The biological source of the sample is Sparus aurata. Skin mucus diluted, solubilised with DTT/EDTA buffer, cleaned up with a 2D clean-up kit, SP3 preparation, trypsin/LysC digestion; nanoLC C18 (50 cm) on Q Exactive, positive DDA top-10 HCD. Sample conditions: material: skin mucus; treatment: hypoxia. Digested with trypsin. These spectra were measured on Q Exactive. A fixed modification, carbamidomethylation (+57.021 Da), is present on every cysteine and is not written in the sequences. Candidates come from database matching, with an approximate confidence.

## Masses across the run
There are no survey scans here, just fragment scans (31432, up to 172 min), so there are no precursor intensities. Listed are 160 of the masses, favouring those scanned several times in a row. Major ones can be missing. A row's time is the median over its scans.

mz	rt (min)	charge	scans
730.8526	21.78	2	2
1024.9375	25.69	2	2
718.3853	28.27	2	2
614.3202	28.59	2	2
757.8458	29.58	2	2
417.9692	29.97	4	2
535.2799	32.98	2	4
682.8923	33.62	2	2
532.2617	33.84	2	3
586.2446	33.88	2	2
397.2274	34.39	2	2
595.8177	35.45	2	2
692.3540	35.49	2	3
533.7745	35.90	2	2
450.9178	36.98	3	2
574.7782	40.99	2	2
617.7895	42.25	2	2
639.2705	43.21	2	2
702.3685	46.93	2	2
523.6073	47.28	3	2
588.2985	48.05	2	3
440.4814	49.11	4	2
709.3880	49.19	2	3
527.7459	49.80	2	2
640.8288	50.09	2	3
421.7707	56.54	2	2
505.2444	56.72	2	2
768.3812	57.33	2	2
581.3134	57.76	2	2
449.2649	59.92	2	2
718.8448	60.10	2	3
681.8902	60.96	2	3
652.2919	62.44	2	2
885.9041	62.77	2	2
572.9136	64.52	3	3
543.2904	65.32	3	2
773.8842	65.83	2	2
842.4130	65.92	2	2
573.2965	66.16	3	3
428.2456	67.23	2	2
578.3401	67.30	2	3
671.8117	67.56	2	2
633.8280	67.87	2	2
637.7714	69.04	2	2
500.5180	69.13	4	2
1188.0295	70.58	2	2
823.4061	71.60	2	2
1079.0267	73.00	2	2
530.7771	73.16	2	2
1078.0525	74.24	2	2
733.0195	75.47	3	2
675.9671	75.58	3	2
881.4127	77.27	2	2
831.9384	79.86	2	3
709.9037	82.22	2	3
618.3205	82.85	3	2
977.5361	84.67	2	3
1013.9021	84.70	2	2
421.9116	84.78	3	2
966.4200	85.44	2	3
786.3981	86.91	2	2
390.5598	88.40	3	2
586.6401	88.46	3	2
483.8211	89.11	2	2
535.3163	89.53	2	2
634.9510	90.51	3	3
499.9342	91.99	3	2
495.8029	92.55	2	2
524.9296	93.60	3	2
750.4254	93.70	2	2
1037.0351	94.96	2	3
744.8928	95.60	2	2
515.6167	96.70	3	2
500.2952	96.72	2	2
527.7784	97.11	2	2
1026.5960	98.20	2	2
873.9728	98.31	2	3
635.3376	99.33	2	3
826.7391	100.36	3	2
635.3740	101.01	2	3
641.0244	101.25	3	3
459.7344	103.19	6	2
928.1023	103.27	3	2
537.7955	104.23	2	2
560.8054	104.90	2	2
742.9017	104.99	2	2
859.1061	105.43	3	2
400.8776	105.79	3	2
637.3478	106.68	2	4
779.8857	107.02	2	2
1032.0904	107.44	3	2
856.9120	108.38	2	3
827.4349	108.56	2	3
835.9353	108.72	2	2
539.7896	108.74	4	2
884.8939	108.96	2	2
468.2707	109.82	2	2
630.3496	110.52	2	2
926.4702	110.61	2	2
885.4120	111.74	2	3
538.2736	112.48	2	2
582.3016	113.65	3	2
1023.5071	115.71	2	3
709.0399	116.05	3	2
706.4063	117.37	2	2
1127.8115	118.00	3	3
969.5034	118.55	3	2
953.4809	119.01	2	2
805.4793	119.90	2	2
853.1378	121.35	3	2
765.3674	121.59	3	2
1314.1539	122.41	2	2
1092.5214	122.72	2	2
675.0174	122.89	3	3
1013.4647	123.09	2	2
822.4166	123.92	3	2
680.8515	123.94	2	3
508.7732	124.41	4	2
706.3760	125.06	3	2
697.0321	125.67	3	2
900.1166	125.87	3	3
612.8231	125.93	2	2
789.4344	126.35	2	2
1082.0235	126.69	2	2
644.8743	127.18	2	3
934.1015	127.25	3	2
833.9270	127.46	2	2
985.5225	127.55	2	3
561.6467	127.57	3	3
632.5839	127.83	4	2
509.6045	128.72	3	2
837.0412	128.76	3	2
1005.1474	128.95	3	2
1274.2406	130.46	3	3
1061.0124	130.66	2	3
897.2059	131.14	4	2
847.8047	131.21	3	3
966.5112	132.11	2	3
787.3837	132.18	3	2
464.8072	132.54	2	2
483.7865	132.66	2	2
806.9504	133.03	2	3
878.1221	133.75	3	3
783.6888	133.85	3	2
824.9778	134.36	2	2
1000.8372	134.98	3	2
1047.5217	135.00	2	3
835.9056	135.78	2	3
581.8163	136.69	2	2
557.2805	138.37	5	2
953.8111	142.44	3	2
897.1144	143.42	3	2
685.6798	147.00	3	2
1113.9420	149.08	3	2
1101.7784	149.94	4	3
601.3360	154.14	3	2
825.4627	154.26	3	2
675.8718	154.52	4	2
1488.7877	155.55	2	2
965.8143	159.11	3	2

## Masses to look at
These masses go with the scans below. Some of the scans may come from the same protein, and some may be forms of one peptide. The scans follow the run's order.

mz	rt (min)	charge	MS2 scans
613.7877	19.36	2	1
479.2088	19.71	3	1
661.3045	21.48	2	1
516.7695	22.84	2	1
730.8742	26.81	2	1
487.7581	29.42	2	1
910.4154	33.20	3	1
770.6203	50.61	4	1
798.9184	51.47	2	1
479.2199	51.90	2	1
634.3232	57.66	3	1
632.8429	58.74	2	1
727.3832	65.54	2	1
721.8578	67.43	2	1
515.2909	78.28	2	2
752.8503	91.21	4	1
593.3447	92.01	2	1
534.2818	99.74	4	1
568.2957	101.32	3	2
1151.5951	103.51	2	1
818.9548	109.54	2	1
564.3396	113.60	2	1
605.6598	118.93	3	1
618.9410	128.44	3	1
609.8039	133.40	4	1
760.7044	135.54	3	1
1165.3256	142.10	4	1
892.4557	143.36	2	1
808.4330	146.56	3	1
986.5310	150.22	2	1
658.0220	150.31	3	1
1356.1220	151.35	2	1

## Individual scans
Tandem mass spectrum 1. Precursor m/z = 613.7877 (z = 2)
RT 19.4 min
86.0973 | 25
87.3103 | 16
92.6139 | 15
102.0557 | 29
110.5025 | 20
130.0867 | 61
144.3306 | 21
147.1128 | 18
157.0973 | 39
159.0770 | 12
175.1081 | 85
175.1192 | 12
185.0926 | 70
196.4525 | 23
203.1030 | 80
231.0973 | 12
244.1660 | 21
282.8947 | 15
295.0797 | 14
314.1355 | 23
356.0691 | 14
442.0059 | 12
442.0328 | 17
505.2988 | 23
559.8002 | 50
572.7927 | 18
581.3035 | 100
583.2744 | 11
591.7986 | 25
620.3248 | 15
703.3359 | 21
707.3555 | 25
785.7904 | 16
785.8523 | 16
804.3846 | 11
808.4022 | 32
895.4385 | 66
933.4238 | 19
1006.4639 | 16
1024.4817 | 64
Peaks accounted for:
imm(L/I) 86.0973
imm(E) 102.0557
y1-NH3 130.0867
y1 147.1128
internal SA 159.0770
a2 175.1081
b2-H2O 185.0926
b2 203.1030
internal TE 231.0973
b3-H2O 314.1355
y5 505.2988
y6 620.3248
y7 707.3555
y8 808.4022
y9 895.4385
y10-H2O 1006.4639
y10 1024.4817
Leading candidate: TTESTSDSASLK
Assignment confidence: 90%
Alternative assignments: n/a
Source protein: Beta/gamma crystallin 'Greek key' domain-containing protein (A0A671WJC7)

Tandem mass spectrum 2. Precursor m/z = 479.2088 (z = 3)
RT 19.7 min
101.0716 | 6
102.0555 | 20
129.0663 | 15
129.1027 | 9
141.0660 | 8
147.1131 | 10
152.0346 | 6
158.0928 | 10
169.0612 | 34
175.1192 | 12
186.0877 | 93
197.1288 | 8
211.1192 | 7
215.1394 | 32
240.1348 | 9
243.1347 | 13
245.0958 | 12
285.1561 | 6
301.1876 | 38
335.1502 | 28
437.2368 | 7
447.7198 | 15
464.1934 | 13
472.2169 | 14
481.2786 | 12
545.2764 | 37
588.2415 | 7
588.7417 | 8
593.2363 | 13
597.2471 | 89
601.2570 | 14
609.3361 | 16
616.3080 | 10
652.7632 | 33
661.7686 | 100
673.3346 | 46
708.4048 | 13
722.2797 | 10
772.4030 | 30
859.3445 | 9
Peaks accounted for:
imm(E) 102.0555
y1-NH3 158.0928
y1 175.1192
a2 215.1394
b2 243.1347
y2 335.1502
y3 464.1934
internal ARED 472.2169
y9-H2O++ 588.2415
y9-H2O++ M+1 588.7417
y4 593.2363
y9++ 597.2471
y10-H2O++ 652.7632
y10++ 661.7686
y5 722.2797
Leading candidate: LEAREDEEECR
Assignment confidence: 99%
Alternative assignments: n/a
Source protein: protein-arginine deiminase (PADI1, A0A671YIK1)
Probable co-eluting peptide: GQVGAPM(ox)PGK (2+, m/z 479.24): y1 147.1131, b2 186.0877, b3 285.1561, y3 301.1876, y5 545.2764, y7 673.3346, y8 772.4030

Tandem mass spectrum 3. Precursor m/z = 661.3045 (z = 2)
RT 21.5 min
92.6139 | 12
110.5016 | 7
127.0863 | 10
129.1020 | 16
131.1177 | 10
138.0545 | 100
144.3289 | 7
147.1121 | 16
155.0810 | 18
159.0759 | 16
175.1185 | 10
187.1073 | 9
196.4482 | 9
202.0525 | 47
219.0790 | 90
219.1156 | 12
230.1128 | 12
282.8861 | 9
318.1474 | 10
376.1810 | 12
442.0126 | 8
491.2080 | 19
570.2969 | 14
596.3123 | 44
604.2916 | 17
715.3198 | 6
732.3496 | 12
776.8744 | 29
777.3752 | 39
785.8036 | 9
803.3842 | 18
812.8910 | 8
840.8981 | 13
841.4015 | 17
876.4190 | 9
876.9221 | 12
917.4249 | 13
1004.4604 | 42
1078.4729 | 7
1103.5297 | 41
Peaks accounted for:
y1-H2O 129.1020
y1 147.1121
b2-CH4SO 155.0810
b2 219.0790
b3 318.1474
y3 376.1810
y4 491.2080
y5 604.2916
y6-NH3 715.3198
y6 732.3496
y7 803.3842
y8 917.4249
y9 1004.4604
y10 1103.5297
Leading candidate: AM(ox)VSNAQLDNDK
Assignment confidence: 99%
Alternative assignments: n/a
Source protein: Leucine-rich repeat flightless-interacting protein 2 (LRRFIP2, A0A671XM37)

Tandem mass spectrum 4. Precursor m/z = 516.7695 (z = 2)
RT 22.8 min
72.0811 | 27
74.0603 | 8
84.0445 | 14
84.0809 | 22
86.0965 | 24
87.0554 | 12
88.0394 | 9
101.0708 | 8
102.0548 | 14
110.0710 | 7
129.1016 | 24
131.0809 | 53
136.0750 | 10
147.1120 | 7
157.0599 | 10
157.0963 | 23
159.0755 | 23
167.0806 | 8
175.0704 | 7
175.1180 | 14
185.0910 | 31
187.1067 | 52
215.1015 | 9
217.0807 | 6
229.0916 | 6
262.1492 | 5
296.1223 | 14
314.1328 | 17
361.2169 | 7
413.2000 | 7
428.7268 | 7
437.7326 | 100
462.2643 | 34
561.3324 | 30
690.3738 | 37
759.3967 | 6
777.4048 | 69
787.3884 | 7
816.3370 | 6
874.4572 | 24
Peaks accounted for:
imm(V) 72.0811
imm(T) 74.0603
imm(E-H2O) 84.0445
imm(E) 102.0548
a2 131.0809
internal PS-CO 157.0963
b2 159.0755
internal PS-H2O 167.0806
y1 175.1180
internal PS 185.0910
internal VS 187.1067
internal SE 217.0807
y2 262.1492
internal PSE-H2O 296.1223
internal PSE 314.1328
y3 361.2169
internal PSEV 413.2000
y8-H2O++ 428.7268
y8++ 437.7326
y4 462.2643
y5 561.3324
y6 690.3738
y7-H2O 759.3967
y7 777.4048
y8 874.4572
Leading candidate: SAPSEVTVSR
Assignment confidence: 99%
Alternative assignments: n/a
Source protein: Beta/gamma crystallin 'Greek key' domain-containing protein (A0A671WJC7)

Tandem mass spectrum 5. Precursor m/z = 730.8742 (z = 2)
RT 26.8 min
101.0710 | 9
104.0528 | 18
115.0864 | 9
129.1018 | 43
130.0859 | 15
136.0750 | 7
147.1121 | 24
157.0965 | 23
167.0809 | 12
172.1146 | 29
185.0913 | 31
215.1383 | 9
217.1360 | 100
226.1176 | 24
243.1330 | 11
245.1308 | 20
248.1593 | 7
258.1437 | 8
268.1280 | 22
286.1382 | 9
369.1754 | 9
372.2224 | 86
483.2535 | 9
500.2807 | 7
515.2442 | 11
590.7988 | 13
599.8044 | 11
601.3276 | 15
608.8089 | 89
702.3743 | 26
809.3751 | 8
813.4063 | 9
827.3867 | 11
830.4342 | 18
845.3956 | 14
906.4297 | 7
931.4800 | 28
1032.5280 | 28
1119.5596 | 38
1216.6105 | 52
Peaks accounted for:
imm(Q) 101.0710
imm(M) 104.0528
y1-H2O 129.1018
y1-NH3 130.0859
y1 147.1121
internal PS-CO 157.0965
internal PS-H2O 167.0809
internal PS 185.0913
a2 217.1360
internal QP 226.1176
b2 245.1308
y2-NH3 258.1437
internal PST-H2O 268.1280
internal PST 286.1382
y3 372.2224
y4-NH3 483.2535
y4 500.2807
internal PSTTQ 515.2442
y11-H2O++ 599.8044
y5 601.3276
y11++ 608.8089
y6 702.3743
y7-NH3 813.4063
y7 830.4342
y8 931.4800
y9 1032.5280
y10 1119.5596
y11 1216.6105
Leading candidate: MLPSTTQTTQPQK
Assignment confidence: 99%
Alternative assignments: n/a
Source protein: Ubiquitin associated protein 2b (LOC115581831, A0A671VN86)

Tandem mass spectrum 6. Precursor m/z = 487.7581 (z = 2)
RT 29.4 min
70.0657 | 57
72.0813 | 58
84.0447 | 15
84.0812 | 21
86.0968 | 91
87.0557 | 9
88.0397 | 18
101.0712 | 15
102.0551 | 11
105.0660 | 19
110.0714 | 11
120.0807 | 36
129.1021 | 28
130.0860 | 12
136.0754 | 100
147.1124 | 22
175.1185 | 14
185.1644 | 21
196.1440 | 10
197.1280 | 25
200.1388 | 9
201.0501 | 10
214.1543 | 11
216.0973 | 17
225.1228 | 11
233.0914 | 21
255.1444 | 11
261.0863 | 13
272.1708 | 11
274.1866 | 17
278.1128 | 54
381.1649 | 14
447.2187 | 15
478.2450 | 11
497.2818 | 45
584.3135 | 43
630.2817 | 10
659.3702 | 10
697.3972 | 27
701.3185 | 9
Peaks accounted for:
imm(P) 70.0657
imm(Q-NH3) 84.0447
imm(L/I) 86.0968
imm(N) 87.0557
imm(Q) 101.0712
imm(Y) 136.0754
y1 175.1185
y2-NH3 255.1444
b2-NH3 261.0863
y2 272.1708
b2 278.1128
y4 497.2818
y5 584.3135
y6 697.3972
Leading candidate: YNISPQPR
Assignment confidence: 99%
Alternative assignments: n/a
Source protein: protein-arginine deiminase (PADI1, A0A671YIK1)

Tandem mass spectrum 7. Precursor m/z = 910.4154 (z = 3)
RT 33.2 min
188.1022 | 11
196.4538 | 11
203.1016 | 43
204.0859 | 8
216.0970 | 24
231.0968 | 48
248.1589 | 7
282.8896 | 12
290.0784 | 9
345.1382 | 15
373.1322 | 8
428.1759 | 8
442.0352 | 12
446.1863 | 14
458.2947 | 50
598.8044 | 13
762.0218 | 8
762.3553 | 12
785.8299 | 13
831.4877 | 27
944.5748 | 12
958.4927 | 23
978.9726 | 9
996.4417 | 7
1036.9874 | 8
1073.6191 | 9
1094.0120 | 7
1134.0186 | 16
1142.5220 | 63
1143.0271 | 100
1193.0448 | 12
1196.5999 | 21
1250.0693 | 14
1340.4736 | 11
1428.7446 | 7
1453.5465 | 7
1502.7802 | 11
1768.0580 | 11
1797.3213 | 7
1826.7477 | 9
Peaks accounted for:
internal NT-CO 188.1022
a2 203.1016
internal NT 216.0970
b2 231.0968
y2 248.1589
b3 345.1382
b4-H2O 428.1759
b4 446.1863
y4 458.2947
y8 831.4877
y9 944.5748
y19++ 978.9726
y10 1073.6191
y21++ 1094.0120
y22-NH3++ 1134.0186
y22++ 1142.5220
y22++ M+1 1143.0271
y23++ 1193.0448
y24++ 1250.0693
Leading candidate: TENTPDDSCAHGANDAELSSAKPITK
Assignment confidence: 90%
Alternative assignments: n/a
Source protein: Beta/gamma crystallin 'Greek key' domain-containing protein (A0A671WJC7)

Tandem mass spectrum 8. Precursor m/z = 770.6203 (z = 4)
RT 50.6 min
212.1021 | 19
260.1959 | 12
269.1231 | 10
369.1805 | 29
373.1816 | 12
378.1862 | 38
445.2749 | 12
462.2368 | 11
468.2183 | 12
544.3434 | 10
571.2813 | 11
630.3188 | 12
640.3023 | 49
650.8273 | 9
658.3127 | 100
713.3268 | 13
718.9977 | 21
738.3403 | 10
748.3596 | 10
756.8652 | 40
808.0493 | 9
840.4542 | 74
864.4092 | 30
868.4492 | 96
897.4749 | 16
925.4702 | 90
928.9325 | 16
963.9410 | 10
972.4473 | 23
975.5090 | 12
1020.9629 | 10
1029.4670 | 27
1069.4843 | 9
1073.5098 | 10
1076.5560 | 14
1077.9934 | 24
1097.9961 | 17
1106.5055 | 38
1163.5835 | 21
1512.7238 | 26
Peaks accounted for:
internal PN 212.1021
y2 260.1959
internal GPN 269.1231
b7-H2O++ 369.1805
b3 373.1816
b7++ 378.1862
y4 445.2749
y5 544.3434
b5 571.2813
a6 630.3188
b6-H2O 640.3023
y12++ 650.8273
b6 658.3127
y20+++ 718.9977
b7-NH3 738.3403
y14++ 756.8652
y23+++ 808.0493
a8 840.4542
y16++ 864.4092
b8 868.4492
a9 897.4749
b9 925.4702
y17++ 928.9325
y18-NH3++ 963.9410
y18++ 972.4473
y9 975.5090
y19-NH3++ 1020.9629
y19++ 1029.4670
y20-NH3++ 1069.4843
y10 1076.5560
y20++ 1077.9934
y21-NH3++ 1097.9961
y21++ 1106.5055
y11 1163.5835
y14 1512.7238
Leading candidate: SREPTSPIGPNSESQPDHSTSNTEVNAIK
Assignment confidence: 99%
Alternative assignments: n/a
Source protein: Beta/gamma crystallin 'Greek key' domain-containing protein (A0A671WJC7)

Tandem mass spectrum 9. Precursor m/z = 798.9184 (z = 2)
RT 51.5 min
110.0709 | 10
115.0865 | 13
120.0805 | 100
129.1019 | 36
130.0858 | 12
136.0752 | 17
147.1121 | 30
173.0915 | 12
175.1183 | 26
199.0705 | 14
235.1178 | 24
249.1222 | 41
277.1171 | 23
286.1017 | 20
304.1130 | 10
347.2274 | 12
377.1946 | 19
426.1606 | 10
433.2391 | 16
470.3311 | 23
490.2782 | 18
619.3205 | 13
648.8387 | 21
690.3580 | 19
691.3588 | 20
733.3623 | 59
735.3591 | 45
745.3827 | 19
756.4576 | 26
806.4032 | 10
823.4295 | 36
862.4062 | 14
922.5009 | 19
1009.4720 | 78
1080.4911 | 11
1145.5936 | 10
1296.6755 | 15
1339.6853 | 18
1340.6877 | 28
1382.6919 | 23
Peaks accounted for:
y1-H2O 129.1019
y1-NH3 130.0858
y1 147.1121
b2 173.0915
y4 433.2391
y12++ 648.8387
y7 756.4576
y12 1296.6755
Leading candidate: TAAGPGEQEPLLSQAK
Assignment confidence: 90%
Alternative assignments: n/a
Source protein: Paralemmin 3 (palm3, A0A671U101)

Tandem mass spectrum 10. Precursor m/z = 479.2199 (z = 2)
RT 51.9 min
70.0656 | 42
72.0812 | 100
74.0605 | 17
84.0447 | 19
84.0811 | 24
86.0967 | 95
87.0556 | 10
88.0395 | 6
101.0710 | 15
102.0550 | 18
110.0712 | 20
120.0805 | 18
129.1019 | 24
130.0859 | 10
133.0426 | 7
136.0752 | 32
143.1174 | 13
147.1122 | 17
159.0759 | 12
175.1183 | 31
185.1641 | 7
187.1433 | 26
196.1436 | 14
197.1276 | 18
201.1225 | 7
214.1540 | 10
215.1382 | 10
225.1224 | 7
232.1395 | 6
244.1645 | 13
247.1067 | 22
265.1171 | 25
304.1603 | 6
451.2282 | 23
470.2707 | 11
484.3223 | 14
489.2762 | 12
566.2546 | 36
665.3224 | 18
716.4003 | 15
Peaks accounted for:
imm(V) 72.0812
imm(E-H2O) 84.0447
imm(D) 88.0395
a1 102.0550
imm(F) 120.0805
imm(Y) 136.0752
y1 175.1183
a2 265.1171
y2 304.1603
y3 451.2282
y4 566.2546
y5 665.3224
Leading candidate: EYVDFER
Assignment confidence: 99%
Alternative assignments: n/a
Source protein: Core-binding factor subunit beta (CBFB, A0A671VFR3)

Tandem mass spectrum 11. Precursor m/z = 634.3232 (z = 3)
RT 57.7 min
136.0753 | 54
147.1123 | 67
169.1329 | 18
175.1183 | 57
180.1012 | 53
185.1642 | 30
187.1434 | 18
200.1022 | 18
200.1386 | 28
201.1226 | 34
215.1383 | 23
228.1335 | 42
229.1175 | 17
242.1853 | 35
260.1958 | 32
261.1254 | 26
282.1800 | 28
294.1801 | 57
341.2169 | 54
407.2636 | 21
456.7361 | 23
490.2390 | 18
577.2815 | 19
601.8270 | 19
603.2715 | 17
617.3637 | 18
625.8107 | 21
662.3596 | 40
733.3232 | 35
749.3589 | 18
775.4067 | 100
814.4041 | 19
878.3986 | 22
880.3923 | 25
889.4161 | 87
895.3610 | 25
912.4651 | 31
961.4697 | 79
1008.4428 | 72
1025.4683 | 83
Peaks accounted for:
imm(Y) 136.0753
y1 175.1183
a2 185.1642
b8++ 456.7361
y5 662.3596
b8 912.4651
Leading candidate: LVDNAHYVNVNPDFKR
Assignment confidence: 60%
Alternative assignments: n/a
Source protein: RNA helicase (DHX58, A0A671XPU7), if the peptide is right

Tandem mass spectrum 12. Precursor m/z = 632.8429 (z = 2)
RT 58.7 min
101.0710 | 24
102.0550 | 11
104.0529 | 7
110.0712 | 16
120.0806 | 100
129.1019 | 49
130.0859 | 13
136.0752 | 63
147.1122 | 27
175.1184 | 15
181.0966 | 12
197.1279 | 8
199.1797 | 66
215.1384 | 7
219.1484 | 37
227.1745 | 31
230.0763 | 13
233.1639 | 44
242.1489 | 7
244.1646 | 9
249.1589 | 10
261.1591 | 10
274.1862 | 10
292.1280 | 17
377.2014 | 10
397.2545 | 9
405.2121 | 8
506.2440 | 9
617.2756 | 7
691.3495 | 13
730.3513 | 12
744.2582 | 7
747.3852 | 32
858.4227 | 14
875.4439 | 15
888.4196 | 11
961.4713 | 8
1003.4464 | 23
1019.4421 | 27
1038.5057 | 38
Peaks accounted for:
imm(Q) 101.0710
imm(E) 102.0550
y1-H2O 129.1019
y1-NH3 130.0859
imm(Y) 136.0752
y1 147.1122
a2 199.1797
b2 227.1745
y3 377.2014
internal LYQ 405.2121
y4 506.2440
y5-NH3 617.2756
y6 747.3852
y7-NH3 858.4227
y7 875.4439
y8 1038.5057
Leading candidate: ILYQLQETEK
Assignment confidence: 99%
Alternative assignments: n/a
Source protein: U5 small nuclear ribonucleoprotein 200 kDa helicase (SNRNP200, A0A671XRR3)

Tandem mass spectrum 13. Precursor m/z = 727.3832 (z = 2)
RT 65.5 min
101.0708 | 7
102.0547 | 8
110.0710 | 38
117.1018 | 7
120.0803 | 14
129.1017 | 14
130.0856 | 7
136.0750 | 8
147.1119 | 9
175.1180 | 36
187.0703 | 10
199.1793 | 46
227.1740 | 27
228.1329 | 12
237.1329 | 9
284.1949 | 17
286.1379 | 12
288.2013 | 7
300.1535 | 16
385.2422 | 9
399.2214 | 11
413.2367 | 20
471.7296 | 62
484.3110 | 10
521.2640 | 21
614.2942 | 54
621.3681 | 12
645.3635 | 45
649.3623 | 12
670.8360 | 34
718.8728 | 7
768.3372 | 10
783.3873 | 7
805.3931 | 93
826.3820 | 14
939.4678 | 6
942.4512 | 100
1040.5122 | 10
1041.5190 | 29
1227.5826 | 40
Peaks accounted for:
imm(E) 102.0547
imm(H) 110.0710
y1 175.1180
internal GE 187.0703
a2 199.1793
b2 227.1740
internal VH 237.1329
b3 284.1949
internal GEV 286.1379
y2 288.2013
internal LGE 300.1535
a4 385.2422
internal LGEV 399.2214
b4 413.2367
y8++ 471.7296
y9++ 521.2640
y11++ 614.2942
a6 621.3681
y6 645.3635
b6 649.3623
y12++ 670.8360
y7 805.3931
y8 942.4512
y9 1041.5190
y11 1227.5826
Leading candidate: LLGEVHCGSNVLR
Assignment confidence: 99%
Alternative assignments: n/a
Source protein: protein-arginine deiminase (PADI1, A0A671YIK1)

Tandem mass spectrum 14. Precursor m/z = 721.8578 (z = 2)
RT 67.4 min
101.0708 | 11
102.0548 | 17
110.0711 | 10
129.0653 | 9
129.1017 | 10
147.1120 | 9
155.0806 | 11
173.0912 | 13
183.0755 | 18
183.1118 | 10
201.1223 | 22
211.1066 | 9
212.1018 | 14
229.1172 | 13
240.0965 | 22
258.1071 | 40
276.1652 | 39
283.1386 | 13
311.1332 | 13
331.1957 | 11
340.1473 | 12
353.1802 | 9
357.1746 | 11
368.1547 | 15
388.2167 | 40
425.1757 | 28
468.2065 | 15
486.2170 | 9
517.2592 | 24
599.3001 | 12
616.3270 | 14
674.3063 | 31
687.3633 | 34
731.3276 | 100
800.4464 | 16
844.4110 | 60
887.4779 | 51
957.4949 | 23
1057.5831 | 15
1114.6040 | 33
Peaks accounted for:
imm(Q) 101.0708
a1 102.0548
internal GP 155.0806
a2 201.1223
b2-H2O 211.1066
b2 229.1172
internal EQ-H2O 240.0965
internal EQ 258.1071
y2 276.1652
b3-H2O 340.1473
internal VEQ 357.1746
b4-H2O 468.2065
b4 486.2170
b5 599.3001
y6 674.3063
y7 731.3276
y8 844.4110
y9 957.4949
Leading candidate: EVEQLLGPADDTR
Assignment confidence: 99%
Alternative assignments: n/a
Source protein: U5 small nuclear ribonucleoprotein 200 kDa helicase (SNRNP200, A0A671XRR3)

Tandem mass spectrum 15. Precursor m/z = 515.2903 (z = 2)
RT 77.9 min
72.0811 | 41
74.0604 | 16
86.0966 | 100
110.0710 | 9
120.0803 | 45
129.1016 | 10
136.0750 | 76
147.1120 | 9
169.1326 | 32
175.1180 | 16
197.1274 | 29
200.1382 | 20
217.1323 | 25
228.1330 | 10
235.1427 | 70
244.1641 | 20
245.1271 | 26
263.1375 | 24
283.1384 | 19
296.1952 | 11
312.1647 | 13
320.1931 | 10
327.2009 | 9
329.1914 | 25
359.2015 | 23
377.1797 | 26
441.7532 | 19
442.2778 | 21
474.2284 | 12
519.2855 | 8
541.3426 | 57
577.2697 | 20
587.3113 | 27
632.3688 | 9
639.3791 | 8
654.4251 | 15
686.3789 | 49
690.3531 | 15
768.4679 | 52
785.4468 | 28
Peaks accounted for:
imm(V) 72.0811
imm(L/I) 86.0966
imm(F) 120.0803
y1 175.1180
a2 217.1323
b2 245.1271
internal PVV 296.1952
y3 359.2015
y8++ 441.7532
y4 474.2284
y5 587.3113
y6 686.3789
y7 785.4468
Leading candidate: FPVVLDSPR
Assignment confidence: 99%
Alternative assignments: n/a
Source protein: protein-arginine deiminase (PADI1, A0A671YIK1)
Probable co-eluting peptide: YVNIVIPGR (2+, m/z 515.81): b2 263.1375, y3 329.1914, b3 377.1797, y4 442.2778, y5 541.3426, y6 654.4251, y7 768.4679

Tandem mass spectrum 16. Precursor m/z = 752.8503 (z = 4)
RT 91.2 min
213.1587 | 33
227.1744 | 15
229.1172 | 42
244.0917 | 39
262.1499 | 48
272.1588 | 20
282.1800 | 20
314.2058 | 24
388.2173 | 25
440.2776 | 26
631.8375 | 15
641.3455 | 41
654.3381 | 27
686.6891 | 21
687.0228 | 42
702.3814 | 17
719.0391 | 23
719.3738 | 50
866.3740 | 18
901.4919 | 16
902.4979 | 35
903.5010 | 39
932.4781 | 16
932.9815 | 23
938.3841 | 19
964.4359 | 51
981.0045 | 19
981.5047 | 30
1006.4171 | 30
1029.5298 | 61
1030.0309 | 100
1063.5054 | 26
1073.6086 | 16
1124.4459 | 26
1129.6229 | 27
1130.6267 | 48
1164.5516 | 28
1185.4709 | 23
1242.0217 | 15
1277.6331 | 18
Peaks accounted for:
b2 213.1587
b3-H2O 282.1800
y8 938.3841
y18++ 1006.4171
y10 1124.4459
b22-H2O++ 1164.5516
y21++ 1185.4709
y22++ 1242.0217
Leading candidate: LVSLLLDDQPHTQHTADGESGMEEETR
Assignment confidence: 60%
Alternative assignments: n/a
Source protein: Nucleoporin 205 (NUP205, A0A671U7X7), if the peptide is right

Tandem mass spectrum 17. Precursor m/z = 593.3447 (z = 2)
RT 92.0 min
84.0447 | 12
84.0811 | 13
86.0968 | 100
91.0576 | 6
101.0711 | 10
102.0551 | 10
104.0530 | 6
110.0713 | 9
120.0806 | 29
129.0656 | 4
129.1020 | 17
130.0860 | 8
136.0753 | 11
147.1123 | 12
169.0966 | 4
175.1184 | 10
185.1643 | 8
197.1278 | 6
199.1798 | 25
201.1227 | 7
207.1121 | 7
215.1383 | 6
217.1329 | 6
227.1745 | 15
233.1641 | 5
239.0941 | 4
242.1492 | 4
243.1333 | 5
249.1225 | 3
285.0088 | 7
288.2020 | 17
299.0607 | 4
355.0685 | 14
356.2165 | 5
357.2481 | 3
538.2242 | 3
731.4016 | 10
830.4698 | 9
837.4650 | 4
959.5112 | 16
Peaks accounted for:
imm(E-H2O) 84.0447
imm(L/I) 86.0968
imm(E) 102.0551
y1 175.1184
internal TI-H2O 197.1278
a2 199.1798
internal TI 215.1383
b2 227.1745
internal LE 243.1333
y2 288.2020
b3 356.2165
y6 731.4016
y7 830.4698
y8 959.5112
Leading candidate: ILEVNTIDLR
Assignment confidence: 99%
Alternative assignments: n/a
Source protein: Protein scribble homolog (SCRIB, A0A671XTK5)

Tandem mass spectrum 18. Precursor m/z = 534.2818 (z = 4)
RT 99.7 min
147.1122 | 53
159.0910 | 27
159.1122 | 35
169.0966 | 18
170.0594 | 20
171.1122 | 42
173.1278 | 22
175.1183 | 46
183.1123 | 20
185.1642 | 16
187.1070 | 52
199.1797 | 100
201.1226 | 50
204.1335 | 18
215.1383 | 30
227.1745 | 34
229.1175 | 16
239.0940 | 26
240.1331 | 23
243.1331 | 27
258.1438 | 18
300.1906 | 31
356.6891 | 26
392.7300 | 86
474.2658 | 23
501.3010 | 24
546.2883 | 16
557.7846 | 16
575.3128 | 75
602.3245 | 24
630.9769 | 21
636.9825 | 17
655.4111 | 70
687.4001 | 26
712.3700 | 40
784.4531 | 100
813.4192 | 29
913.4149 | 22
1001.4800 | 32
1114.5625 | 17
Peaks accounted for:
y1 175.1183
a2 199.1797
b2 227.1745
y6++ 356.6891
y4 474.2658
y10++ 557.7846
y5 575.3128
y6 712.3700
y7 813.4192
y9 1001.4800
y10 1114.5625
Leading candidate: ILEVNNHSLLGMTHTEAVR
Assignment confidence: 90%
Alternative assignments: n/a
Source protein: Protein scribble homolog (SCRIB, A0A671XTK5)

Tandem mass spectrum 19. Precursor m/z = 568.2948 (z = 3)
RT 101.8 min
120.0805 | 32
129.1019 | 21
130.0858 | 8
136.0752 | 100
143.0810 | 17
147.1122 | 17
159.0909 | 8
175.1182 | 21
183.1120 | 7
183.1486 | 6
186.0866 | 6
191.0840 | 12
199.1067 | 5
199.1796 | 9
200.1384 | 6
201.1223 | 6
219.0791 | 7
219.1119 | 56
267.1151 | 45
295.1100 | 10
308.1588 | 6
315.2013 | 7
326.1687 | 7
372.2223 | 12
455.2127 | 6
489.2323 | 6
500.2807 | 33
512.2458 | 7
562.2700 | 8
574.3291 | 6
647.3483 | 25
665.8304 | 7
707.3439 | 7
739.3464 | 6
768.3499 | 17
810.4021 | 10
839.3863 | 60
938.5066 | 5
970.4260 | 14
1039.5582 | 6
Peaks accounted for:
imm(F) 120.0805
y1 175.1182
a2 191.0840
b2 219.0791
y5 574.3291
y9 938.5066
y10 1039.5582
Leading candidate: SMANFLTGAHVTINAR
Assignment confidence: 90%
Alternative assignments: n/a
Source protein: Drebrin-like b (DBNL, A0A671YCF7)

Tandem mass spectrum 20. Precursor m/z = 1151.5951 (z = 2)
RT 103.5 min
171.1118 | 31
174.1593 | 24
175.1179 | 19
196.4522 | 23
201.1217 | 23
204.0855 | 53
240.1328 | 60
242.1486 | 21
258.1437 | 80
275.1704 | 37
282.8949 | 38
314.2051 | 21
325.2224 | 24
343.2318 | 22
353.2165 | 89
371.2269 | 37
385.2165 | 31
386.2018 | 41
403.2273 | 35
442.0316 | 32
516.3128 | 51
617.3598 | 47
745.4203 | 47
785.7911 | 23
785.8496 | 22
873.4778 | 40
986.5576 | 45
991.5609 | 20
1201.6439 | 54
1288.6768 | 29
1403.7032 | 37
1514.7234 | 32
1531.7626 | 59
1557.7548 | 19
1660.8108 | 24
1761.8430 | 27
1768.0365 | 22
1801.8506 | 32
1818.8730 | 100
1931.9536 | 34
Peaks accounted for:
b2 171.1118
internal SL 201.1217
b3-H2O 240.1328
internal QL 242.1486
b3 258.1437
y2 275.1704
internal SLL 314.2051
a4 343.2318
b4-H2O 353.2165
b4 371.2269
y3-H2O 385.2165
y3-NH3 386.2018
y3 403.2273
y4 516.3128
y5 617.3598
y6 745.4203
y7 873.4778
y8 986.5576
y10 1201.6439
y11 1288.6768
y12 1403.7032
y13-NH3 1514.7234
y13 1531.7626
b15 1557.7548
y14 1660.8108
y15 1761.8430
y16-NH3 1801.8506
y16 1818.8730
y17 1931.9536
Leading candidate: AVSLLGTEQDSSQLQQTLQQK
Assignment confidence: 99%
Alternative assignments: n/a
Source protein: Syntaxin-7 (STX7, A0A671YGJ0)

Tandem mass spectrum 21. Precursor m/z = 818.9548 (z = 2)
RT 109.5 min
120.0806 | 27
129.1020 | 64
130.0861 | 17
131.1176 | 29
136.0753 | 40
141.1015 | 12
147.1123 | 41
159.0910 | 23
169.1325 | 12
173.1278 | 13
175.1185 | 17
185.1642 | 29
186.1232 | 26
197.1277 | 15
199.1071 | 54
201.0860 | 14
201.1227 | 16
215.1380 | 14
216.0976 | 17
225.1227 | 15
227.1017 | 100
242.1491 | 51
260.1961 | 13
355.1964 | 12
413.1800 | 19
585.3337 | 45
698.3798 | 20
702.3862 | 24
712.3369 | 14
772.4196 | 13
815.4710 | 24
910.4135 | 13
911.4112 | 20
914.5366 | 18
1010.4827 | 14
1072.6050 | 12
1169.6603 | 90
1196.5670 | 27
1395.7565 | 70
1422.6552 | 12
Peaks accounted for:
y1 175.1185
b2-NH3 225.1227
b2 242.1491
internal PSAV 355.1964
y11++ 585.3337
y13++ 698.3798
y6 702.3862
y7 815.4710
y8 914.5366
y10 1072.6050
y11 1169.6603
y13 1395.7565
Leading candidate: LQPEPSAVLSQLAQR
Assignment confidence: 99%
Alternative assignments: n/a
Source protein: Ubiquitin associated protein 2b (LOC115581831, A0A671VN86)

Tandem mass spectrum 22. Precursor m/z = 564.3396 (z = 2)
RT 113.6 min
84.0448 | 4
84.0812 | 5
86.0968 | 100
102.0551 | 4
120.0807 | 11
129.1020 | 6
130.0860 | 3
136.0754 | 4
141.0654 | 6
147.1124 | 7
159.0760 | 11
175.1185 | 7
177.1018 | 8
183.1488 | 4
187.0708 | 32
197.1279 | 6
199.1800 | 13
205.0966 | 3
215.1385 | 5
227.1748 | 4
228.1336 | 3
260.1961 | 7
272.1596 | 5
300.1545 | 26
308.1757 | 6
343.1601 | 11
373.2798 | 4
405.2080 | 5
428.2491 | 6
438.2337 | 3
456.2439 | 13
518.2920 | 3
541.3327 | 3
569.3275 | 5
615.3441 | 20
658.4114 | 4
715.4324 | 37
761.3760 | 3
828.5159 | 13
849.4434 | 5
Peaks accounted for:
imm(E-H2O) 84.0448
imm(K-NH3) 84.0812
imm(L/I) 86.0968
imm(E) 102.0551
y1-H2O 129.1020
y1-NH3 130.0860
y1 147.1124
a2 159.0760
b2 187.0708
internal LI-CO 199.1800
internal LI 227.1748
internal IGG 228.1336
y2 260.1961
a3 272.1596
b3 300.1545
internal GGLD 343.1601
y3 373.2798
y6 658.4114
y7 715.4324
y8 828.5159
Leading candidate: GELIGGLDIIK
Assignment confidence: 99%
Alternative assignments: n/a
Source protein: Glutaredoxin 3 (GLRX3, A0A671W679)
Probable co-eluting peptide: TEPHTGLLLLPITER (3+, m/z 563.99): y1 175.1185, y3 405.2080, y4 518.2920, y5 615.3441, b8 849.4434

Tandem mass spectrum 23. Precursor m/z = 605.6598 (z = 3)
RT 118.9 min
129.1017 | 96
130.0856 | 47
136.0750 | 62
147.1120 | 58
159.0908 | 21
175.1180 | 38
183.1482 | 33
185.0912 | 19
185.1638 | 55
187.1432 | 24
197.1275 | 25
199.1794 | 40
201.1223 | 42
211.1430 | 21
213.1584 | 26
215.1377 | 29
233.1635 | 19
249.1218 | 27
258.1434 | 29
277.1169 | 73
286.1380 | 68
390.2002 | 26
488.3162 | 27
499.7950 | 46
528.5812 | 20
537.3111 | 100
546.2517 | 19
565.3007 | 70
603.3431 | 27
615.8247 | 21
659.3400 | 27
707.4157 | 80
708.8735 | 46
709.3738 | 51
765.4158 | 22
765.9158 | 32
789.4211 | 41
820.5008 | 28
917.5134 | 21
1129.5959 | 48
Peaks accounted for:
imm(W) 159.0908
y1 175.1180
a3 258.1434
b3 286.1380
y4 488.3162
y9++ 565.3007
y5 603.3431
y10++ 615.8247
y11++ 659.3400
y12++ 708.8735
y12++ M+1 709.3738
y13++ 765.4158
y13++ M+1 765.9158
y6 789.4211
y7 917.5134
y9 1129.5959
Leading candidate: GDIIVSTPDKWDILSR
Assignment confidence: 99%
Alternative assignments: n/a
Source protein: U5 small nuclear ribonucleoprotein 200 kDa helicase (SNRNP200, A0A671XRR3)

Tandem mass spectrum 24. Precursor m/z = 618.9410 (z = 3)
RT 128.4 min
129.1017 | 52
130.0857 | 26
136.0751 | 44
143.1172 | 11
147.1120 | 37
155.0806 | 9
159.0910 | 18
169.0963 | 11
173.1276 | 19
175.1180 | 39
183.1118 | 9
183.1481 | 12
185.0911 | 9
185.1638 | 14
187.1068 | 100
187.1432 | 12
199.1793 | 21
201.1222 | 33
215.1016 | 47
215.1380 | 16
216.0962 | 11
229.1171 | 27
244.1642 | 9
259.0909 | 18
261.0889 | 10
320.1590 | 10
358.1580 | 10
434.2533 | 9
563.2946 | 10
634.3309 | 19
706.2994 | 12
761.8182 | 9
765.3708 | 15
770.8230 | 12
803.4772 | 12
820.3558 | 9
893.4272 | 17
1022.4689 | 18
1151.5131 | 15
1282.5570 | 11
Peaks accounted for:
y1 175.1180
a2 187.1068
internal VE-CO 201.1222
b2 215.1016
internal VE 229.1171
internal EE 259.0909
internal EM 261.0889
internal VEE 358.1580
y3 434.2533
y4 563.2946
y5 634.3309
y11++ 706.2994
y12-H2O++ 761.8182
y6 765.3708
y12++ 770.8230
y13++ 820.3558
y7 893.4272
y8 1022.4689
y9 1151.5131
y10 1282.5570
Leading candidate: DVVEEMEEQMAEMKR as its M+1 isotope
Assignment confidence: 99%
Alternative assignments: n/a
Source protein: Leucine-rich repeat flightless-interacting protein 2 (LRRFIP2, A0A671XM37)

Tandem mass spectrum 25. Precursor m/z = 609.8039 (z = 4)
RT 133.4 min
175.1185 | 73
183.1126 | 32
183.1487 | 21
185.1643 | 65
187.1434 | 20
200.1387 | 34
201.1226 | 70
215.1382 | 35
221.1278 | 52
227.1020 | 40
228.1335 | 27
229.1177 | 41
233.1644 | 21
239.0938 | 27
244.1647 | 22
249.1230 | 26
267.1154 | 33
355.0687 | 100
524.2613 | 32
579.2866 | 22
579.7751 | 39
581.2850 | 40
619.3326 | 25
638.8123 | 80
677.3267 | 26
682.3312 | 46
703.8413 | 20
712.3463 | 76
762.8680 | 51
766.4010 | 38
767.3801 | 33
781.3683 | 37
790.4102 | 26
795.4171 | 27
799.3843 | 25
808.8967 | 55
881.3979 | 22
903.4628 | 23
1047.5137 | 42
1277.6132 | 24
Peaks accounted for:
y1 175.1185
internal LT-CO 187.1434
a2 200.1387
internal LD-CO 201.1226
internal LT 215.1382
internal TF-CO 221.1278
b2 228.1335
internal LD 229.1177
internal TF 249.1230
y9++ 524.2613
y10-H2O++ 579.2866
y10-NH3++ 579.7751
y5 619.3326
y11++ 638.8123
y12++ 712.3463
y13++ 762.8680
y6 766.4010
b7-H2O 781.3683
b7 799.3843
y7 903.4628
y9 1047.5137
Leading candidate: QVLDLDDLTFTQGSHFMANKR
Assignment confidence: 99%
Alternative assignments: n/a
Source protein: U5 small nuclear ribonucleoprotein 200 kDa helicase (SNRNP200, A0A671XRR3)

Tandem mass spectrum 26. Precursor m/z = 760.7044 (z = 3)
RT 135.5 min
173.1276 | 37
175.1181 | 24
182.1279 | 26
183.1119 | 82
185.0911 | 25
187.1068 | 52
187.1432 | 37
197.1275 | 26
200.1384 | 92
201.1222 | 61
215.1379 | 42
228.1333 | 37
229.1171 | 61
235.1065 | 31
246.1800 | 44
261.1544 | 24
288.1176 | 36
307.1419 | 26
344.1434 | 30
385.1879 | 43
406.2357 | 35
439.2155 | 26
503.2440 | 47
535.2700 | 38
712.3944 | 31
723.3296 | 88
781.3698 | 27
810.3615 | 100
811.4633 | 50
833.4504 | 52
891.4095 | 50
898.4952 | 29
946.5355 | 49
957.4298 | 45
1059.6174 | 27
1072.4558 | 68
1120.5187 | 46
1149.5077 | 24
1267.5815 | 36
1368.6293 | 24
Peaks accounted for:
a2 200.1384
b2 228.1333
y2 261.1544
internal DLD 344.1434
b4-NH3 439.2155
b7-H2O 781.3698
y8 891.4095
y10 1120.5187
y11 1267.5815
y12 1368.6293
Leading candidate: QVLDLDDLTFTQGSHFMANK
Assignment confidence: 90%
Alternative assignments: n/a
Source protein: U5 small nuclear ribonucleoprotein 200 kDa helicase (SNRNP200, A0A671XRR3)

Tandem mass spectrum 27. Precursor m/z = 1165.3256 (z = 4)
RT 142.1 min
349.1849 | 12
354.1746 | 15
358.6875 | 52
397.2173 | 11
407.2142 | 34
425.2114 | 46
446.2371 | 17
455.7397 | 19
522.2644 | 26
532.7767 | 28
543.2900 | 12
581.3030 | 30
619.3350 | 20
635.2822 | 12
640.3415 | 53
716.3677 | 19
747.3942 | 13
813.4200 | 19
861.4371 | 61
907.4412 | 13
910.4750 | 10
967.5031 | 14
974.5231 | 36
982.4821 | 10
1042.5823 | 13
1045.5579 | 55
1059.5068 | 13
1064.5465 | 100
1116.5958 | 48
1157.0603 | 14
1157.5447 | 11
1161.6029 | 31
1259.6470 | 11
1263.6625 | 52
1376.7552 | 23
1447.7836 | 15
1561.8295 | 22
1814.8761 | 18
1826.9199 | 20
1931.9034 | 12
Peaks accounted for: no ion series assigned
Leading candidate: none found

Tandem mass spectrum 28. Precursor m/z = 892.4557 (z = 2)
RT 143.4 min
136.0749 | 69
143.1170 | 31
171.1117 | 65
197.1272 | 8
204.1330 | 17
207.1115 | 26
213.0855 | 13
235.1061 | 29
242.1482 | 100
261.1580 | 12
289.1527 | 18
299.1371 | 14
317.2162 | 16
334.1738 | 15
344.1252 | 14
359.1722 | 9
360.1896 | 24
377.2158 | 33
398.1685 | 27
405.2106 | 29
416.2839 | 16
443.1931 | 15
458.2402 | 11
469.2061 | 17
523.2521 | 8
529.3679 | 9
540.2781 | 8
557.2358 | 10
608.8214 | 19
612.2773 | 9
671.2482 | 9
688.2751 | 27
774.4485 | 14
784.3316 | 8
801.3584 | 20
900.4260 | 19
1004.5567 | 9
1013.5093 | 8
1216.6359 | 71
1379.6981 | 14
Peaks accounted for:
imm(Y) 136.0749
a2 143.1170
b2 171.1117
y2 204.1330
internal AY-CO 207.1115
internal PD 213.0855
internal AY 235.1061
b3 242.1482
y3 317.2162
internal VAY 334.1738
internal PDM 344.1252
internal NMI 359.1722
a4 377.2158
internal AYY 398.1685
b4 405.2106
y4 416.2839
internal PDMV 443.1931
internal VNMI 458.2402
y5 529.3679
internal PDMVN 557.2358
y11++ 608.8214
internal PDMVNM 688.2751
y7 774.4485
y9 1004.5567
y11 1216.6359
y12 1379.6981
Leading candidate: AVAYYPDMVNMIVLGK
Assignment confidence: 99%
Alternative assignments: n/a
Source protein: protein-arginine deiminase (PADI1, A0A671YIK1)

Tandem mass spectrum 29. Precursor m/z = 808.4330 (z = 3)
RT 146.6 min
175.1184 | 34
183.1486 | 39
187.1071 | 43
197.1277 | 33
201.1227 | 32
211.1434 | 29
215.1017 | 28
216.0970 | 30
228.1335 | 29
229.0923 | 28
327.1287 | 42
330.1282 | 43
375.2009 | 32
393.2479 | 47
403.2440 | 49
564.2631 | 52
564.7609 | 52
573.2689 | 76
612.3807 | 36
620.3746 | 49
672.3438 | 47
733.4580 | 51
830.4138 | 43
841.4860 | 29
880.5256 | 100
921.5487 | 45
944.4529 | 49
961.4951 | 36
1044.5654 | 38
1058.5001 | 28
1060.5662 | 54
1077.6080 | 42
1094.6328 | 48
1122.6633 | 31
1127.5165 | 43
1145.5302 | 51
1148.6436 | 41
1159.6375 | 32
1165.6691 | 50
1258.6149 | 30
Peaks accounted for:
y3++ 197.1277
internal FLN 375.2009
y3 393.2479
b3 403.2440
b11-H2O++ 564.7609
y5 620.3746
b6 672.3438
y6 733.4580
b8 830.4138
y7 880.5256
b9 944.4529
Leading candidate: VFRPGDSANDSLAGRFLNIFVK
Assignment confidence: 90%
Alternative assignments: n/a
Source protein: protein-arginine deiminase (PADI1, A0A671YIK1)

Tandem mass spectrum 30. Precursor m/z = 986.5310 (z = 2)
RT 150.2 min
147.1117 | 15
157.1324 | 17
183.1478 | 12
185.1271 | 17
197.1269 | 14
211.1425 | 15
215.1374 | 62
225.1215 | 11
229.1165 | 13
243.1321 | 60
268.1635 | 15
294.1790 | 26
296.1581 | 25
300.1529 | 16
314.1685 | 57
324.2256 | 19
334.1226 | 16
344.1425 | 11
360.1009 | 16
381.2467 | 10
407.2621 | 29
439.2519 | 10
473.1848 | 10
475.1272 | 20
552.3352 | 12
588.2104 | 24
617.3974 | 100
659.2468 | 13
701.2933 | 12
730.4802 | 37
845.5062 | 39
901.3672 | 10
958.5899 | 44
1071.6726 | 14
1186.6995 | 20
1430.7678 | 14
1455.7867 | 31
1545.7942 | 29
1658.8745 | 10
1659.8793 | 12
Peaks accounted for:
y1 147.1117
internal LA-CO 157.1324
internal LP-CO 183.1478
internal LA 185.1271
internal LP 211.1425
a2 215.1374
b2-H2O 225.1215
internal LD 229.1165
b2 243.1321
y2 294.1790
b3-H2O 296.1581
internal ALD 300.1529
b3 314.1685
internal LPI 324.2256
internal LDD 344.1425
internal DDE 360.1009
y3 407.2621
internal IDLP 439.2519
internal LDDE 473.1848
internal DDED 475.1272
y5 617.3974
y6 730.4802
y7 845.5062
b8 901.3672
y8 958.5899
y9 1071.6726
y10 1186.6995
y12 1430.7678
y13 1545.7942
y14 1658.8745
y14 M+1 1659.8793
Leading candidate: ELALDDEDIIDLPILFK
Assignment confidence: 99%
Alternative assignments: n/a
Source protein: protein-arginine deiminase (PADI1, A0A671YIK1)

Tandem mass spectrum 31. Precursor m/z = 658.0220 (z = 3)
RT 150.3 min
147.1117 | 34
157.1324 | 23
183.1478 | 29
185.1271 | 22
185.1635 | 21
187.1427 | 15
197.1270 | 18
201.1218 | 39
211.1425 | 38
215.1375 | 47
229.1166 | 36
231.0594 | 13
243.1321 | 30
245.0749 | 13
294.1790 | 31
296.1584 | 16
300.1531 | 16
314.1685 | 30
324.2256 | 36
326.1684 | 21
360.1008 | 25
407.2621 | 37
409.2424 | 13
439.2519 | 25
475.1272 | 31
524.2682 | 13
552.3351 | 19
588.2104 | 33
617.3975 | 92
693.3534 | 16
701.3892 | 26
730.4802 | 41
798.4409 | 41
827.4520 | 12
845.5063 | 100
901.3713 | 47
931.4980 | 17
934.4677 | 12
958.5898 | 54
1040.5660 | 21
The same neutral mass as scan 30, in a different charge state and at about the same time. Recurring here: that scan's b8, y1, y2, y3, y5, y6, y7 and y8.
Peaks accounted for:
y1 147.1117
internal LA-CO 157.1324
internal LP-CO 183.1478
internal LA 185.1271
internal LD-CO 201.1218
internal LP 211.1425
a2 215.1375
internal LD 229.1166
internal DD 231.0594
b2 243.1321
internal DE 245.0749
y2 294.1790
b3-H2O 296.1584
internal ALD 300.1531
b3 314.1685
internal LPI 324.2256
internal DLP 326.1684
internal DDE 360.1008
y3 407.2621
b4-H2O 409.2424
internal IDLP 439.2519
internal DDED 475.1272
b5-H2O 524.2682
y5 617.3975
y6 730.4802
y7 845.5063
b8 901.3713
y8 958.5898
Leading candidate: ELALDDEDIIDLPILFK
Assignment confidence: 99%
Alternative assignments: n/a
Source protein: protein-arginine deiminase (PADI1, A0A671YIK1)

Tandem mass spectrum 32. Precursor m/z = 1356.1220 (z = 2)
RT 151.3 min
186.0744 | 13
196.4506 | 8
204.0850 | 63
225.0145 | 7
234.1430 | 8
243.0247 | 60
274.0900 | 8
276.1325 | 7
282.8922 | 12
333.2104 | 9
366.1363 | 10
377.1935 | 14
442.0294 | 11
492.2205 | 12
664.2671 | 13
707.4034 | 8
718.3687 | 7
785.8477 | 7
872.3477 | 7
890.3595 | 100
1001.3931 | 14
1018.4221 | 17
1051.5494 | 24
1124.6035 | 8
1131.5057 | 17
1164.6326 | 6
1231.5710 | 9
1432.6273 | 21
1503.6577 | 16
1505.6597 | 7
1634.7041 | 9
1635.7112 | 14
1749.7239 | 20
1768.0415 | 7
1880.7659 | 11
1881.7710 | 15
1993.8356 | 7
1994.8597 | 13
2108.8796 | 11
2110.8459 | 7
Peaks accounted for:
y3 377.1935
y4 492.2205
y6 664.2671
b7 718.3687
y8-H2O 872.3477
y8 890.3595
y9-NH3 1001.3931
y9 1018.4221
y10 1131.5057
y13 1432.6273
y14 1503.6577
y15 1634.7041
y15 M+1 1635.7112
y16 1749.7239
y17 1880.7659
y17 M+1 1881.7710
y18 1993.8356
y19 2108.8796
Leading candidate: LFTAGIDLMDMASDVLQPEGDDMAR
Assignment confidence: 99%
Alternative assignments: n/a
Source protein: Delta(3,5)-Delta(2,4)-dienoyl-CoA isomerase, mitochondrial (ECH1, A0A671US24)

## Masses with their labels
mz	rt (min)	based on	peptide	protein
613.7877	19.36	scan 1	TTESTSDSASLK	Beta/gamma crystallin 'Greek key' domain-containing protein (A0A671WJC7)
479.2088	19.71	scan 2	LEAREDEEECR	PADI1
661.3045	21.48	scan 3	AM(ox)VSNAQLDNDK	LRRFIP2
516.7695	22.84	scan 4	SAPSEVTVSR	Beta/gamma crystallin 'Greek key' domain-containing protein (A0A671WJC7)
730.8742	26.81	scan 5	MLPSTTQTTQPQK	Ubiquitin associated protein 2b (A0A671VN86)
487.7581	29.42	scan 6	YNISPQPR	PADI1
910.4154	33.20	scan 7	TENTPDDSCAHGANDAELSSAKPITK	Beta/gamma crystallin 'Greek key' domain-containing protein (A0A671WJC7)
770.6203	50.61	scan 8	SREPTSPIGPNSESQPDHSTSNTEVNAIK	Beta/gamma crystallin 'Greek key' domain-containing protein (A0A671WJC7)
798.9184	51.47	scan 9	TAAGPGEQEPLLSQAK	palm3
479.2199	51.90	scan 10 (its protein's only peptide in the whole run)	EYVDFER	CBFB (rests on one peptide)
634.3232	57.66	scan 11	LVDNAHYVNVNPDFKR (uncertain)	DHX58, if the peptide is right
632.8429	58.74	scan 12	ILYQLQETEK	SNRNP200
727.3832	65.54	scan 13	LLGEVHCGSNVLR	PADI1
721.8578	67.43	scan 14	EVEQLLGPADDTR	SNRNP200
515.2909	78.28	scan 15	FPVVLDSPR	PADI1
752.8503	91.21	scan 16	LVSLLLDDQPHTQHTADGESGMEEETR (uncertain)	NUP205, if the peptide is right
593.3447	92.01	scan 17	ILEVNTIDLR	SCRIB
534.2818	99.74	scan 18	ILEVNNHSLLGMTHTEAVR	SCRIB
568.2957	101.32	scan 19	SMANFLTGAHVTINAR	DBNL
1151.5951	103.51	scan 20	AVSLLGTEQDSSQLQQTLQQK	STX7
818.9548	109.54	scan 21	LQPEPSAVLSQLAQR	Ubiquitin associated protein 2b (A0A671VN86)
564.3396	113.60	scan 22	GELIGGLDIIK	GLRX3
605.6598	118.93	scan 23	GDIIVSTPDKWDILSR	SNRNP200
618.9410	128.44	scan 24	DVVEEMEEQMAEMKR as its M+1 isotope	LRRFIP2
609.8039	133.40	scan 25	QVLDLDDLTFTQGSHFMANKR	SNRNP200
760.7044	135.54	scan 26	QVLDLDDLTFTQGSHFMANK	SNRNP200
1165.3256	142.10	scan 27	no label	-
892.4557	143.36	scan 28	AVAYYPDMVNMIVLGK	PADI1
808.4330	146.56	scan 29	VFRPGDSANDSLAGRFLNIFVK	PADI1
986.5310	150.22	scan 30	ELALDDEDIIDLPILFK	PADI1
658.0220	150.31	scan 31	ELALDDEDIIDLPILFK	PADI1
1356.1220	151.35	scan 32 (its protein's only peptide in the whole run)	LFTAGIDLMDMASDVLQPEGDDMAR	ECH1 (rests on one peptide)

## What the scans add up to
- Scans 1, 4, 7 and 8: 4 peptides of Beta/gamma crystallin 'Greek key' domain-containing protein (A0A671WJC7). These scans cover residues 92-120, 498-523, 587-596 and 610-621 of its 1578 residues.
- Scans 2, 6, 13, 15, 28, 29, 30 and 31: 7 peptides of protein-arginine deiminase (PADI1, A0A671YIK1). These scans cover residues 71-78, 230-251, 392-400, 584-627 and 672-684 of its 696 residues.
- Scans 3 and 24: 2 peptides of Leucine-rich repeat flightless-interacting protein 2 (LRRFIP2, A0A671XM37). These scans cover residues 413-424 and 436-450 of its 752 residues.
- Scans 5 and 21: 2 peptides of Ubiquitin associated protein 2b (LOC115581831, A0A671VN86). These scans cover residues 17-29 and 428-442 of its 1186 residues.
- Scans 12, 14, 23, 25 and 26: 5 peptides of U5 small nuclear ribonucleoprotein 200 kDa helicase (SNRNP200, A0A671XRR3). These scans cover residues 156-168, 359-368, 405-425 and 1420-1435 of its 2136 residues.
- Scans 17 and 18: 2 peptides of Protein scribble homolog (SCRIB, A0A671XTK5). These scans cover residues 1049-1058 and 1148-1166 of its 1751 residues.